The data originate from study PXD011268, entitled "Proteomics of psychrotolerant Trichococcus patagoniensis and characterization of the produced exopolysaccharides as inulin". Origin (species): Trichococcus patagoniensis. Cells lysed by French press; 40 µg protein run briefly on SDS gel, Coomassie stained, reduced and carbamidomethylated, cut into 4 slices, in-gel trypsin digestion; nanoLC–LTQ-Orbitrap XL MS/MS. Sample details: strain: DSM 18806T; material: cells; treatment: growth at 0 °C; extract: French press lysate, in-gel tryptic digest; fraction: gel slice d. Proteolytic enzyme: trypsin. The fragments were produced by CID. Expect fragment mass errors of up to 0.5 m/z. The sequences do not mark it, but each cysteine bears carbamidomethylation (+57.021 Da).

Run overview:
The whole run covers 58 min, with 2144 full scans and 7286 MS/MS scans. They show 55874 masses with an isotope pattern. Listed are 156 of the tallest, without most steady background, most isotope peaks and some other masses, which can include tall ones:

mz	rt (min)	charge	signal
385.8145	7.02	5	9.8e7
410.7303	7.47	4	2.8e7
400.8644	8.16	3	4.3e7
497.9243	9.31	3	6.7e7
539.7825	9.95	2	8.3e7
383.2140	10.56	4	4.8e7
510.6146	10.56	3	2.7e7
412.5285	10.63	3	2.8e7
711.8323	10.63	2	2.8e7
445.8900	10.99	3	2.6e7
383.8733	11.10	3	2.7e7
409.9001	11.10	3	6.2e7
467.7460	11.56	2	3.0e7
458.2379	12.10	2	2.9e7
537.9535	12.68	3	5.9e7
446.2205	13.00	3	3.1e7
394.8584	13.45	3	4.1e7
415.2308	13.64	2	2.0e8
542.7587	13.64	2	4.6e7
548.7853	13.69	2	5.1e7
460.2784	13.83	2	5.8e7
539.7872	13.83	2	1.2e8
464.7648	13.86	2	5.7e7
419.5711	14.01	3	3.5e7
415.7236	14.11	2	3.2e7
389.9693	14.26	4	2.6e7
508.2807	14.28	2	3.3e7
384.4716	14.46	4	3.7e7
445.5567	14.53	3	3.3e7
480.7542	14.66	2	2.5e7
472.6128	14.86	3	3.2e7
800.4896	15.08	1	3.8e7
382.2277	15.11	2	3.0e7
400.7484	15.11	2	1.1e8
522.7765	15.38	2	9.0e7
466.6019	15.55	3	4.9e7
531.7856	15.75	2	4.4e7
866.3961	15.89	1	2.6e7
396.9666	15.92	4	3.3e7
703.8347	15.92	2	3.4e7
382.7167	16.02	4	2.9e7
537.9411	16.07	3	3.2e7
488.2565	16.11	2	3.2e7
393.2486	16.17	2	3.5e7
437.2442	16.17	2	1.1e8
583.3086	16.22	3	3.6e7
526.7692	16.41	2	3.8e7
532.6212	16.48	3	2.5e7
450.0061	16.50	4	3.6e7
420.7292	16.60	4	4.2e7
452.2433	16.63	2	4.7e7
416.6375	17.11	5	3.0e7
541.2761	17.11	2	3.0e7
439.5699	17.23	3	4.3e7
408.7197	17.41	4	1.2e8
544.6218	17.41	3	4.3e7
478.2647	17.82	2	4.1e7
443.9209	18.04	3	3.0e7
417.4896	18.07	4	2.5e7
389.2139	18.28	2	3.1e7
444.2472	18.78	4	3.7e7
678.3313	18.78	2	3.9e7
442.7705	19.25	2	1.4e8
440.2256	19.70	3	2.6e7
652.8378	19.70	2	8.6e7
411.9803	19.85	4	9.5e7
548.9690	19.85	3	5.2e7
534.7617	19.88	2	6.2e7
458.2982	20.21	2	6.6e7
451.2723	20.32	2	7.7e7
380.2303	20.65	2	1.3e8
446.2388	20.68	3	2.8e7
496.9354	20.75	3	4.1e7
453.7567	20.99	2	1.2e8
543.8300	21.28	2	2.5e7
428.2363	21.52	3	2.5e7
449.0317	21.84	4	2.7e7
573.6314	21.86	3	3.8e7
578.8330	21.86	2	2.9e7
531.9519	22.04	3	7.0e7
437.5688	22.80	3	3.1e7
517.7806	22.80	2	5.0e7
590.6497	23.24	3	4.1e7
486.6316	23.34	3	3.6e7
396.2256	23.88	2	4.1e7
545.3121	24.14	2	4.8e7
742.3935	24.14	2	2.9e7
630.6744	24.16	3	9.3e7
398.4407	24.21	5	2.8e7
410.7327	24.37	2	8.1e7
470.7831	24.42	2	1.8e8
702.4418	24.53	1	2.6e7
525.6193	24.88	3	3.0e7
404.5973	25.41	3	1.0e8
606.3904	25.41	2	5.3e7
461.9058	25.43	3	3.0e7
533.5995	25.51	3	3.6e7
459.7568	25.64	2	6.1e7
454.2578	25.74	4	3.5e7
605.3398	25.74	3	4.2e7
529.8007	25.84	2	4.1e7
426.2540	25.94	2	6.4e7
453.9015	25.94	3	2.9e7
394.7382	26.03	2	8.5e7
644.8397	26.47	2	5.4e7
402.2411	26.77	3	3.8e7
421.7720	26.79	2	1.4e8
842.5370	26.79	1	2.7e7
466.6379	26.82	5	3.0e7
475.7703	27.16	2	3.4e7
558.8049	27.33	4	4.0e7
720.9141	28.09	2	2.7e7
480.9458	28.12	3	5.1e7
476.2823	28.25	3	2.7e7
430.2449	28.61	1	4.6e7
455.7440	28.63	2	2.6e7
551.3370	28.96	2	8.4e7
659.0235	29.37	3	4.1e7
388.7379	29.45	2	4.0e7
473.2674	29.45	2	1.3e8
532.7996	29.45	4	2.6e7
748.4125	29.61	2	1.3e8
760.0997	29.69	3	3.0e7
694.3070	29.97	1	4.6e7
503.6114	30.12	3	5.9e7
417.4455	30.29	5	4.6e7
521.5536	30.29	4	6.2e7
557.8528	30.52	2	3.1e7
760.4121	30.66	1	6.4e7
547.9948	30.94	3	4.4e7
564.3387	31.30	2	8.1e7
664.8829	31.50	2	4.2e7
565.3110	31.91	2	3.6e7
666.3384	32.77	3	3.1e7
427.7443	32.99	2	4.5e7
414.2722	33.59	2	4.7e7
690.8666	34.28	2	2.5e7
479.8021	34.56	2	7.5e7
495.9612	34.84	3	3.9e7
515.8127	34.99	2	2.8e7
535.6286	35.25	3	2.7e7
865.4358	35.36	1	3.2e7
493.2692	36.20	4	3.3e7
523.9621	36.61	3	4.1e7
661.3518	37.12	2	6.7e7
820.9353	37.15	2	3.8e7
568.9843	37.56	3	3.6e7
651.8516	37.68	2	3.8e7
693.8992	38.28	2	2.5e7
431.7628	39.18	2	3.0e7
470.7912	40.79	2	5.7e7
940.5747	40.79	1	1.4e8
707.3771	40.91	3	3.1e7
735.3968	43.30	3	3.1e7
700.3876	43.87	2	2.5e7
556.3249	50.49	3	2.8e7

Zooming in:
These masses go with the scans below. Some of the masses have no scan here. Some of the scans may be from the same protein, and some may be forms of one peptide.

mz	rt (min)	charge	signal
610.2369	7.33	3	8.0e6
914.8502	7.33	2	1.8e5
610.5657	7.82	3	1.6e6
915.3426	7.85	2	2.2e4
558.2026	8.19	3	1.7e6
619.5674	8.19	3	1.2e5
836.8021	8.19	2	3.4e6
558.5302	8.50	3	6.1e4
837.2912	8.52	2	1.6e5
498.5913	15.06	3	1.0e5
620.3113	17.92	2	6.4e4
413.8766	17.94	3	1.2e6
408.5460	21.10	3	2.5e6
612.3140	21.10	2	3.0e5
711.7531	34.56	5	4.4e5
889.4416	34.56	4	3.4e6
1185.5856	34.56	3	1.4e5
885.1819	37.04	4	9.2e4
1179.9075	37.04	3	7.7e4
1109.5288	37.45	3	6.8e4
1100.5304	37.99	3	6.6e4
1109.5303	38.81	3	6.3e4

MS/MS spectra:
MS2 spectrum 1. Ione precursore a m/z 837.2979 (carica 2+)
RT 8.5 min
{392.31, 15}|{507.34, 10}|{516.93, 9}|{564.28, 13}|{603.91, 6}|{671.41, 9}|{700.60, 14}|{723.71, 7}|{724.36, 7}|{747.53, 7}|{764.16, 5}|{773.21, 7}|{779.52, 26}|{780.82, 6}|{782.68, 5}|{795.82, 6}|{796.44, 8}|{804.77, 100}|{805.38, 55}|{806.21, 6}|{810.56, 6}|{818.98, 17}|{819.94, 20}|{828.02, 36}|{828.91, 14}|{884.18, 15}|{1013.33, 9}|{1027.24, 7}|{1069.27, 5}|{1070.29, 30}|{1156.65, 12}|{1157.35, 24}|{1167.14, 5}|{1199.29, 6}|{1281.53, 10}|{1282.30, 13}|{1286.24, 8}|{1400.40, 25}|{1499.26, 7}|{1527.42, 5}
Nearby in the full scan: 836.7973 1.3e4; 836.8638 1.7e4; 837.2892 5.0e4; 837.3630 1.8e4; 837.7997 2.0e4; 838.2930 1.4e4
Fragment matches: y3+ at 392.31, y4+ or y8++ at 507.34, b4+ at 516.93, y5+ at 564.28, y12++ at 700.60, y6+ at 724.36, b7-NH3+ at 773.21, y13++ at 780.82, precursor-H2O++ at 828.02, y7+ at 884.18, y8+ at 1013.33, y9+ at 1070.29, y10+ at 1157.35, b10+ at 1167.14, b11+ at 1282.30, y11+ at 1286.24, y12+ at 1400.40, b13+ at 1499.26
Assignment: LCNESGECCGN(deam)GCR - 0.98
From: UPF0251 protein C8U37_10850 (C8U37_10850, A0A2T5IL03)

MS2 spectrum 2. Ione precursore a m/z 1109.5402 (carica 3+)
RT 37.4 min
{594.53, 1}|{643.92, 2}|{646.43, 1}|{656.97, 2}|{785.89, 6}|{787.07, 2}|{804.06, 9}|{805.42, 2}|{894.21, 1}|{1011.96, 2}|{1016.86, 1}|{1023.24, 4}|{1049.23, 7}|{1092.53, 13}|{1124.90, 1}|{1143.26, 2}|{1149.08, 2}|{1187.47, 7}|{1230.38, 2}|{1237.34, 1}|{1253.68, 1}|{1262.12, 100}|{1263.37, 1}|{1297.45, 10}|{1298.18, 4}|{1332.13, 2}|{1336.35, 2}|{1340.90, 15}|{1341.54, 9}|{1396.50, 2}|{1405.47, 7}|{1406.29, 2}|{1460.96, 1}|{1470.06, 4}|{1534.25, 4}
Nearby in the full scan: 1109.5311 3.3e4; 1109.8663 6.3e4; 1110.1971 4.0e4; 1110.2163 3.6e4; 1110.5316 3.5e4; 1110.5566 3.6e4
Fragment matches: y11++ at 643.92, b7+ at 804.06, y28+++ at 1023.24, y19++ at 1049.23, y20++ at 1092.53, b10+ at 1143.26, y21++ at 1149.08, y10+ at 1187.47, y23++ at 1262.12, y24++ or b24++ at 1297.45, y25++ at 1340.90, y26++ at 1405.47, y27++ at 1470.06, y28++ at 1534.25
Assignment: CVQEESAPEISGNQVDLLAVPLDKQDNDS(fo)K - 0.35; none of these - 0.65
From: UPF0251 protein C8U37_10850 (C8U37_10850, A0A2T5IL03), if the peptide is right

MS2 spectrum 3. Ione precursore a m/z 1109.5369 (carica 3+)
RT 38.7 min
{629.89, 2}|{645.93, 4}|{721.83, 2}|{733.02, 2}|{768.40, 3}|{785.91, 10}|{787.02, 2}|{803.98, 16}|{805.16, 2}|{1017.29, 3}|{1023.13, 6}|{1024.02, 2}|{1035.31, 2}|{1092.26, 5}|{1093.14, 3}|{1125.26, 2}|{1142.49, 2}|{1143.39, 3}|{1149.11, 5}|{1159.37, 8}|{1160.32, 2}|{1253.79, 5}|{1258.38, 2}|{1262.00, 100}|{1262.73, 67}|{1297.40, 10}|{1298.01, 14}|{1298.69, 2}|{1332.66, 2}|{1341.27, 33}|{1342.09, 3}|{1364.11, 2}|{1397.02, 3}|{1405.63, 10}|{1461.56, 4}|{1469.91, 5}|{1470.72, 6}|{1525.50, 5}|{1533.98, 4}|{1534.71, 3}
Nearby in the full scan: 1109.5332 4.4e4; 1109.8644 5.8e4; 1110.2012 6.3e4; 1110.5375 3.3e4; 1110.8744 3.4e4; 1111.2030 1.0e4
Fragment matches: b5+ at 645.93, b7-H2O+ at 785.91, b7-H2O+ M+1 at 787.02, b7+ at 803.98, b7+ M+1 at 805.16, y28+++ at 1023.13, y20++ at 1092.26, b10+ at 1143.39, y21++ at 1149.11, y10+ at 1159.37, y10+ M+1 at 1160.32, y23++ at 1262.00, y24++ at 1298.01, y25++ at 1341.27, y26++ at 1405.63, y27++ at 1469.91, y28++ at 1533.98
Assignment: CVQEESAPEIS(fo)GNQVDLLAVPLDKQDNDSK - 0.35; none of these - 0.65
From: UPF0251 protein C8U37_10850 (C8U37_10850, A0A2T5IL03), if the peptide is right

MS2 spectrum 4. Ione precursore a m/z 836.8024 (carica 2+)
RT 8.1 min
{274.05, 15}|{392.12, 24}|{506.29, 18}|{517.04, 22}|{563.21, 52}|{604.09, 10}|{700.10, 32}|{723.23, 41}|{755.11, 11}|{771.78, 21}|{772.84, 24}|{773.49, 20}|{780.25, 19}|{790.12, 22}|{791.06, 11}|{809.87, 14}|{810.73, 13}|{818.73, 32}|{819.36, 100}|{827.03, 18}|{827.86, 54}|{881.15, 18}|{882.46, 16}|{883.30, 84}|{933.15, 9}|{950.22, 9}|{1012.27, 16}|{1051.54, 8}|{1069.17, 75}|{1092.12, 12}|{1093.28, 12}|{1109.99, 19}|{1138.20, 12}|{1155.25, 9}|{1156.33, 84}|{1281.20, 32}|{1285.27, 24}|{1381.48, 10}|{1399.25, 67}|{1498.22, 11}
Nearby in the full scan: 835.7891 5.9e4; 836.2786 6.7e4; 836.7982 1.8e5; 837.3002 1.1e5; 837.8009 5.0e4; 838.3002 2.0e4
Against scan 1, this peptide measures about 0.99 Da lighter. The peaks in common include scan 1's b4+, y3+ and y12++.
Fragment matches: b2+ at 274.05, y3+ at 392.12, y4+ at 506.29, b4+ at 517.04, y5+ at 563.21, b5+ at 604.09, y12++ at 700.10, y6+ at 723.23, y13++ at 780.25, b7+ at 790.12, b7+ M+1 at 791.06, precursor-H2O++ at 827.86, y7+ at 883.30, b8-NH3+ at 933.15, b8+ at 950.22, y8+ at 1012.27, y9+ at 1069.17, b9-H2O+ at 1092.12, y10-H2O+ at 1138.20, y10+ at 1156.33, b11+ at 1281.20, y11+ at 1285.27, y12-H2O+ at 1381.48, y12+ at 1399.25, b13+ at 1498.22
Assignment: LCNESGECCGNGCR - 0.99
From: UPF0251 protein C8U37_10850 (C8U37_10850, A0A2T5IL03)

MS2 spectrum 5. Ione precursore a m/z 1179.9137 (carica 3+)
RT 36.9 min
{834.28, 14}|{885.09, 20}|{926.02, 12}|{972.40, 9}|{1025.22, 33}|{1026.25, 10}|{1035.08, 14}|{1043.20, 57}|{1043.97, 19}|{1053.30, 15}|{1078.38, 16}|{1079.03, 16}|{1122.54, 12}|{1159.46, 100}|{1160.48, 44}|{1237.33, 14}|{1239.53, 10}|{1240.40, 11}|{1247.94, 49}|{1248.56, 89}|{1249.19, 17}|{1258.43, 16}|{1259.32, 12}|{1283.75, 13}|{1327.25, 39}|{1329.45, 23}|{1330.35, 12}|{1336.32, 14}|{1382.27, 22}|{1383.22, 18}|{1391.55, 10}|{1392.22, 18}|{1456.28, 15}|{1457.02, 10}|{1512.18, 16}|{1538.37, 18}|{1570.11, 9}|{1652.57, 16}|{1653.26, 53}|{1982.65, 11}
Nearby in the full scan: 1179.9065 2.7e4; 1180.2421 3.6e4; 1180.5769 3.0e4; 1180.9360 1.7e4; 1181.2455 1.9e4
Fragment matches: y7+ at 834.28, b8+ at 972.40, b9-H2O+ at 1025.22, b9-H2O+ M+1 at 1026.25, y19++ at 1035.08, b9+ at 1043.20, y20++ at 1079.03, y10+ at 1159.46, y10+ M+1 at 1160.48, y11-H2O+ at 1240.40, y23++ at 1248.56, y11+ at 1258.43, y11+ M+1 at 1259.32, y24++ at 1283.75, y25++ at 1327.25, y12+ at 1329.45, y12+ M+1 at 1330.35, b12+ at 1382.27, b12+ M+1 at 1383.22, y26++ at 1391.55, y27++ at 1456.28, b28++ at 1538.37, y29++ at 1570.11, b30++ at 1653.26, b18+ at 1982.65
Assignment: (pyro)-QKCVQEESAPEISGNQVDLLAVPLDKQDNDSK - 0.90
From: UPF0251 protein C8U37_10850 (C8U37_10850, A0A2T5IL03)

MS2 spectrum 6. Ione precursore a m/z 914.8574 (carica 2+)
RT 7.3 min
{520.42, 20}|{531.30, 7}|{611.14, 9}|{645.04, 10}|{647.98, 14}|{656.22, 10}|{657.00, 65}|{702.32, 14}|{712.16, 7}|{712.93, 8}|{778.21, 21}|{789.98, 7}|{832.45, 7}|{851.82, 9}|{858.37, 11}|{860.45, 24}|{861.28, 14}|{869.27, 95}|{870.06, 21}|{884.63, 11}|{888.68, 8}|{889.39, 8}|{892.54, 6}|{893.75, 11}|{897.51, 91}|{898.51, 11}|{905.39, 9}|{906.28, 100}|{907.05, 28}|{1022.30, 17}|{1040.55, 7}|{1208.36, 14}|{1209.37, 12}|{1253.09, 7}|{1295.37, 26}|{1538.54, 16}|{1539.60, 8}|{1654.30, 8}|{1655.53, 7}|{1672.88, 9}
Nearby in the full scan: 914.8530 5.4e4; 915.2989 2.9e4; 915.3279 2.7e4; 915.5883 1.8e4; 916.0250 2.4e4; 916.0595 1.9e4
Fragment matches: y8++ at 520.42, y4-NH3+ at 531.30, y11-H2O++ at 647.98, y11++ at 657.00, y6-NH3+ at 702.32, y12-H2O++ at 712.16, y13++ at 778.21, y14++ at 858.37, precursor-H2O++ at 906.28, y8-NH3+ at 1022.30, y10-NH3+ at 1208.36, y10-NH3+ M+1 at 1209.37, y11-NH3+ at 1295.37, y13-NH3+ at 1538.54, y13-NH3+ M+1 at 1539.60
Assignment: LCNESGECCGNGCRR - 0.90
From: UPF0251 protein C8U37_10850 (C8U37_10850, A0A2T5IL03)

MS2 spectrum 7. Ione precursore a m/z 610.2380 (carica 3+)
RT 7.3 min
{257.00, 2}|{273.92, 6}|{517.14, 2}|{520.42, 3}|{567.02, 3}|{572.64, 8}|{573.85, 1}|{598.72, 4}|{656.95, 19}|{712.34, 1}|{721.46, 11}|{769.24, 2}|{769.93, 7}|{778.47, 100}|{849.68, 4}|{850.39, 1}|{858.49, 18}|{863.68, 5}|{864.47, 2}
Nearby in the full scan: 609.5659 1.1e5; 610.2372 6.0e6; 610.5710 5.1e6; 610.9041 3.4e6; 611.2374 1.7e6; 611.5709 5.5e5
Same neutral mass as scan 6, in a different charge state and at about the same time. Recurring here: that scan's y8++, y11++, y13++ and y14++.
Fragment matches: b4+ at 517.14, y8++ at 520.42, y14+++ at 572.64, y11++ at 656.95, y12++ at 721.46, y13-H2O++ at 769.24, y13++ at 778.47, y14++ at 858.49
Assignment: LCNESGECCGNGCRR - 0.90
From: UPF0251 protein C8U37_10850 (C8U37_10850, A0A2T5IL03)

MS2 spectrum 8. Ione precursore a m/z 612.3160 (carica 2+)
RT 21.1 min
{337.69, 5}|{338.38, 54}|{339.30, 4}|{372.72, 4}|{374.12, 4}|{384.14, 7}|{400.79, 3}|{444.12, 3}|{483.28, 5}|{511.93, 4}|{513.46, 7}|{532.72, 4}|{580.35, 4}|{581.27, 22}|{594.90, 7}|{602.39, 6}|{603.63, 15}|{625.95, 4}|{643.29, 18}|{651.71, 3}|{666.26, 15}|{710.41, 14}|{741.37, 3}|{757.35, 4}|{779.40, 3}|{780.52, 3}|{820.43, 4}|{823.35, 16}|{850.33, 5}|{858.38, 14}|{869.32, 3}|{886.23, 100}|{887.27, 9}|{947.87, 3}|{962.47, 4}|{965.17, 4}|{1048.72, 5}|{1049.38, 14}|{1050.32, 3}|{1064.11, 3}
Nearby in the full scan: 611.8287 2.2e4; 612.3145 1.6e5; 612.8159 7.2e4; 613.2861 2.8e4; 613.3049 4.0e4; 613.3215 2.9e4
Fragment matches: y2+ at 338.38, b3-NH3+ at 384.14, y5+ at 581.27, b5+ at 643.29, y6+ at 710.41, b7+ at 757.35, y7+ at 823.35, a8+ at 858.38, b8-NH3+ at 869.32, b8+ at 886.23, b8+ M+1 at 887.27, y8-NH3+ at 962.47, b9+ at 1049.38, b9+ M+1 at 1050.32
Assignment: MLRIEGGEYR - 0.99
From: UPF0251 protein C8U37_10850 (C8U37_10850, A0A2T5IL03)

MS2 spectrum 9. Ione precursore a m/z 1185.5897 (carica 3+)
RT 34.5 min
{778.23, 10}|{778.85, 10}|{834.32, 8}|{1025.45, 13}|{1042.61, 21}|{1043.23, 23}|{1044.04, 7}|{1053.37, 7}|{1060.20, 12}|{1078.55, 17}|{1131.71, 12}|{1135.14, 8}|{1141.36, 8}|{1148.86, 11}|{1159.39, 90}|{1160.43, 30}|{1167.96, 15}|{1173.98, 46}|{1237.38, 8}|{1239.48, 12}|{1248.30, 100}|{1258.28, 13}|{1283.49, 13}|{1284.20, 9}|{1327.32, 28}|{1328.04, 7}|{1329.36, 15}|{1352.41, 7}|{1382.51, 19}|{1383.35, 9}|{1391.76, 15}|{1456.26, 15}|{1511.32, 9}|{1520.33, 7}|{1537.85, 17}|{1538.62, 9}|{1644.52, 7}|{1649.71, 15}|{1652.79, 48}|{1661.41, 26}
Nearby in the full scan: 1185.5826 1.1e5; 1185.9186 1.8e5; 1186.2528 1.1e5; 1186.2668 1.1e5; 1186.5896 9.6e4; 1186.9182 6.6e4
Against scan 5, this peptide measures about 17.03 Da heavier. Shared peaks include that scan's y11+, y12+, y20++, y23++, y24++, y25++, y26++ and y27++. Moved by the same mass, divided by the ion's charge: scan 5's b9+ to 1060.20, b30++ to 1661.41.
Fragment matches: y14++ at 778.23, y7+ at 834.32, b9-NH3+ at 1043.23, b9-NH3+ M+1 at 1044.04, b9+ at 1060.20, y20++ at 1078.55, y21++ at 1135.14, y10-H2O+ at 1141.36, b21++ at 1148.86, y10+ at 1159.39, y10+ M+1 at 1160.43, y23++ at 1248.30, y11+ at 1258.28, y24++ at 1283.49, y25++ at 1327.32, y12+ at 1329.36, y26-H2O++ or b12-NH3+ at 1382.51, y26++ at 1391.76, y27++ at 1456.26, y28++ at 1520.33, y30++ at 1649.71, b30++ at 1661.41
Assignment: QKCVQEESAPEISGNQVDLLAVPLDKQDNDSK - 0.90
From: UPF0251 protein C8U37_10850 (C8U37_10850, A0A2T5IL03)

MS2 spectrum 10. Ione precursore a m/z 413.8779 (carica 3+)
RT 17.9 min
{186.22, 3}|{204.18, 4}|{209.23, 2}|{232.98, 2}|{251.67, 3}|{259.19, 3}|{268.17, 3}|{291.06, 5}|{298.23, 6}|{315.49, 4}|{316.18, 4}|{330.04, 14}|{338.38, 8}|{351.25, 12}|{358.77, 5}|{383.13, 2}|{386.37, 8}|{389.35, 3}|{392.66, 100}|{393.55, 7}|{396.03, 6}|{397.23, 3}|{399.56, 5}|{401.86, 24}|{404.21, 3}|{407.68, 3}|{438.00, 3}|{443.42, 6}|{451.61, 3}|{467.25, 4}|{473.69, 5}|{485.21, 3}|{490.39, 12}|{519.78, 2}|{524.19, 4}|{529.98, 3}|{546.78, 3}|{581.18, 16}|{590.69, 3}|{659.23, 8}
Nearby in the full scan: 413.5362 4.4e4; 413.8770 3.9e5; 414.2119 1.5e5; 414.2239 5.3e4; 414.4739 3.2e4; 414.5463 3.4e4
Fragment matches: b5++ at 330.04, y3+ at 467.25, y8++ at 490.39, y9++ at 546.78, y5+ at 581.18, b5+ at 659.23
Assignment: M(ox)LRIEGGEYR - 0.99
From: UPF0251 protein C8U37_10850 (C8U37_10850, A0A2T5IL03)

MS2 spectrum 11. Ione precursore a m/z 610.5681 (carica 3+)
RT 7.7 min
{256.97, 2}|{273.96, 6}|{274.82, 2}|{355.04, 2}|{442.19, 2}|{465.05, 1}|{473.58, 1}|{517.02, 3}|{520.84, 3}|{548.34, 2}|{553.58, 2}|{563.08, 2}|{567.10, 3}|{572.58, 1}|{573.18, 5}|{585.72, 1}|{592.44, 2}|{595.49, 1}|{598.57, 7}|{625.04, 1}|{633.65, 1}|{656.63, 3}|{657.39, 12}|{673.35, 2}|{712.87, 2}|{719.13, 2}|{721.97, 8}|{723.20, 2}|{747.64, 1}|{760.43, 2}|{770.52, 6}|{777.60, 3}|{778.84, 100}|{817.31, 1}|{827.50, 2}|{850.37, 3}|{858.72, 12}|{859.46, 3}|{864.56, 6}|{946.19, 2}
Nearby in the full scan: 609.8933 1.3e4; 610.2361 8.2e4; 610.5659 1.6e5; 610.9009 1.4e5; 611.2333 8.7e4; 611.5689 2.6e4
Against scan 6, the neutral mass is about 0.98 Da heavier. Shared peaks include scan 6's y8++, y11++ and y14++.
Fragment matches: b2+ at 273.96, b4+ at 517.02, y8++ at 520.84, y11++ at 657.39, y12-H2O++ at 712.87, y12++ at 721.97, y13++ at 778.84, y14++ at 858.72
Assignment: LCNESGECCGN(deam)GCRR - 0.85; none of these - 0.15
From: UPF0251 protein C8U37_10850 (C8U37_10850, A0A2T5IL03)

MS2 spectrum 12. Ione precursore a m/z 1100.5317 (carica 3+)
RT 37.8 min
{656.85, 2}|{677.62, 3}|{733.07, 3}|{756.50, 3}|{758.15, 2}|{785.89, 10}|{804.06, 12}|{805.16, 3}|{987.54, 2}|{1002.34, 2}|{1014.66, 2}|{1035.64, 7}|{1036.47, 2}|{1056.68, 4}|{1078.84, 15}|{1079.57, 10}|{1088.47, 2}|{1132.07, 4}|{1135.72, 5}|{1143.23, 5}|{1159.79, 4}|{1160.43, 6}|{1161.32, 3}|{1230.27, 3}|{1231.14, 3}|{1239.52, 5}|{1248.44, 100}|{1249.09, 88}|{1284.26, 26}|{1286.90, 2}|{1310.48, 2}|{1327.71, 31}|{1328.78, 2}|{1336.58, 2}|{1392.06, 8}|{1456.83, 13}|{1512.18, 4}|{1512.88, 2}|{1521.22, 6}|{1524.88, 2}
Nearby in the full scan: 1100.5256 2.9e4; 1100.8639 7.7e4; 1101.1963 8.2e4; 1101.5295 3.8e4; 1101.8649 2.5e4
Fragment matches: b6+ at 733.07, b7-H2O+ at 785.89, b7+ at 804.06, b7+ M+1 at 805.16, y19++ at 1035.64, y20++ at 1078.84, y21++ at 1135.72, b10+ at 1143.23, y10+ at 1160.43, y10+ M+1 at 1161.32, b11+ at 1230.27, y23++ at 1248.44, y24++ at 1284.26, y25++ at 1327.71, y26++ at 1392.06, y27++ at 1456.83
Assignment: CVQEESAPEISGNQVDLLAVPLDKQDN(deam)DSK - 0.30; CVQEESAPEISGNQVDLLAVPLDKQ(deam)DNDSK - 0.25; CVQEESAPEISGN(deam)QVDLLAVPLDKQDNDSK - 0.15; CVQEESAPEISGNQ(deam)VDLLAVPLDKQDNDSK - 0.10; none of these - 0.20
The fragments leave the site open.
From: UPF0251 protein C8U37_10850 (C8U37_10850, A0A2T5IL03)

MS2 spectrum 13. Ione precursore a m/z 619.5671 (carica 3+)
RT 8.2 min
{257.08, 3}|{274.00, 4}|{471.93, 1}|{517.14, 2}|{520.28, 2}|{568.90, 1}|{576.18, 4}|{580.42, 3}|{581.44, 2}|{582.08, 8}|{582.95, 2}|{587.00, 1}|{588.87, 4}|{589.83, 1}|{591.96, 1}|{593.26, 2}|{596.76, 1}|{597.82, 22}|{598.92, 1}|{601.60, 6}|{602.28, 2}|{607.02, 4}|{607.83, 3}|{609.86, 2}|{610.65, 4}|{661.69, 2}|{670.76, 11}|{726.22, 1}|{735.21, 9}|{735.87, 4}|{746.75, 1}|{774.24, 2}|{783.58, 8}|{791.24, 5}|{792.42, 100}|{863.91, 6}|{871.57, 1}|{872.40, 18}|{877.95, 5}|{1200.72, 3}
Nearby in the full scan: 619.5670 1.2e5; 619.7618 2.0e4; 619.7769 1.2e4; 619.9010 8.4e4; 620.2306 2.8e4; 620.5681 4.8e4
Fragment matches: b2+ at 274.00, y8++ at 520.28, y14+++ at 582.08, b10++ at 597.82, y11++ at 670.76, y12++ at 735.21, y13++ at 792.42, y14++ at 872.40
Assignment: LCNES(fo)GECCGNGCRR - 0.30; none of these - 0.70
From: UPF0251 protein C8U37_10850 (C8U37_10850, A0A2T5IL03), if the peptide is right

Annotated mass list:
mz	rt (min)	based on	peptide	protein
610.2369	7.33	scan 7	LCNESGECCGNGCRR	UPF0251 protein C8U37_10850 (A0A2T5IL03)
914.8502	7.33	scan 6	LCNESGECCGNGCRR	UPF0251 protein C8U37_10850 (A0A2T5IL03)
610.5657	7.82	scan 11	LCNESGECCGN(deam)GCRR	UPF0251 protein C8U37_10850 (A0A2T5IL03)
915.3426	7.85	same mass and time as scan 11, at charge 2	LCNESGECCGN(deam)GCRR	UPF0251 protein C8U37_10850 (A0A2T5IL03)
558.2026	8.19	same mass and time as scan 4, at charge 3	LCNESGECCGNGCR	UPF0251 protein C8U37_10850 (A0A2T5IL03)
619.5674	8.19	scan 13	LCNES(fo)GECCGNGCRR (only a guess)	UPF0251 protein C8U37_10850 (A0A2T5IL03), if the peptide is right
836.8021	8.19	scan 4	LCNESGECCGNGCR	UPF0251 protein C8U37_10850 (A0A2T5IL03)
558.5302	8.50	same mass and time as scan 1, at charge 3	LCNESGECCGN(deam)GCR	UPF0251 protein C8U37_10850 (A0A2T5IL03)
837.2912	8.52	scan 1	LCNESGECCGN(deam)GCR	UPF0251 protein C8U37_10850 (A0A2T5IL03)
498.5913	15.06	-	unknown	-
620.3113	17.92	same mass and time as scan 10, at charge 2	M(ox)LRIEGGEYR	UPF0251 protein C8U37_10850 (A0A2T5IL03)
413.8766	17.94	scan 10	M(ox)LRIEGGEYR	UPF0251 protein C8U37_10850 (A0A2T5IL03)
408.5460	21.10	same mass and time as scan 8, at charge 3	MLRIEGGEYR	UPF0251 protein C8U37_10850 (A0A2T5IL03)
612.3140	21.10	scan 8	MLRIEGGEYR	UPF0251 protein C8U37_10850 (A0A2T5IL03)
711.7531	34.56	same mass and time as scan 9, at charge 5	QKCVQEESAPEISGNQVDLLAVPLDKQDNDSK	UPF0251 protein C8U37_10850 (A0A2T5IL03)
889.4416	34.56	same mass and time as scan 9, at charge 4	QKCVQEESAPEISGNQVDLLAVPLDKQDNDSK	UPF0251 protein C8U37_10850 (A0A2T5IL03)
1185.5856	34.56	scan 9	QKCVQEESAPEISGNQVDLLAVPLDKQDNDSK	UPF0251 protein C8U37_10850 (A0A2T5IL03)
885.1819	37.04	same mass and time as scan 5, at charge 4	(pyro)-QKCVQEESAPEISGNQVDLLAVPLDKQDNDSK	UPF0251 protein C8U37_10850 (A0A2T5IL03)
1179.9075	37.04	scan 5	(pyro)-QKCVQEESAPEISGNQVDLLAVPLDKQDNDSK	UPF0251 protein C8U37_10850 (A0A2T5IL03)
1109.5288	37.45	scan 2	CVQEESAPEISGNQVDLLAVPLDKQDNDS(fo)K (only a guess)	UPF0251 protein C8U37_10850 (A0A2T5IL03), if the peptide is right
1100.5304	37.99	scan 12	CVQEESAPEISGNQVDLLAVPLDKQDN(deam)DSK (site uncertain)	UPF0251 protein C8U37_10850 (A0A2T5IL03)
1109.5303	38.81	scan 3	CVQEESAPEIS(fo)GNQVDLLAVPLDKQDNDSK (only a guess)	UPF0251 protein C8U37_10850 (A0A2T5IL03), if the peptide is right

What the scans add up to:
- Scans 1, 4, 5, 6, 7, 8, 9, 10, 11 and 12: 5 peptides of UPF0251 protein C8U37_10850 (C8U37_10850, A0A2T5IL03). These scans cover residues 86-110 and 118-149 of its 149 residues. Scans 2, 3 and 13 may belong here too.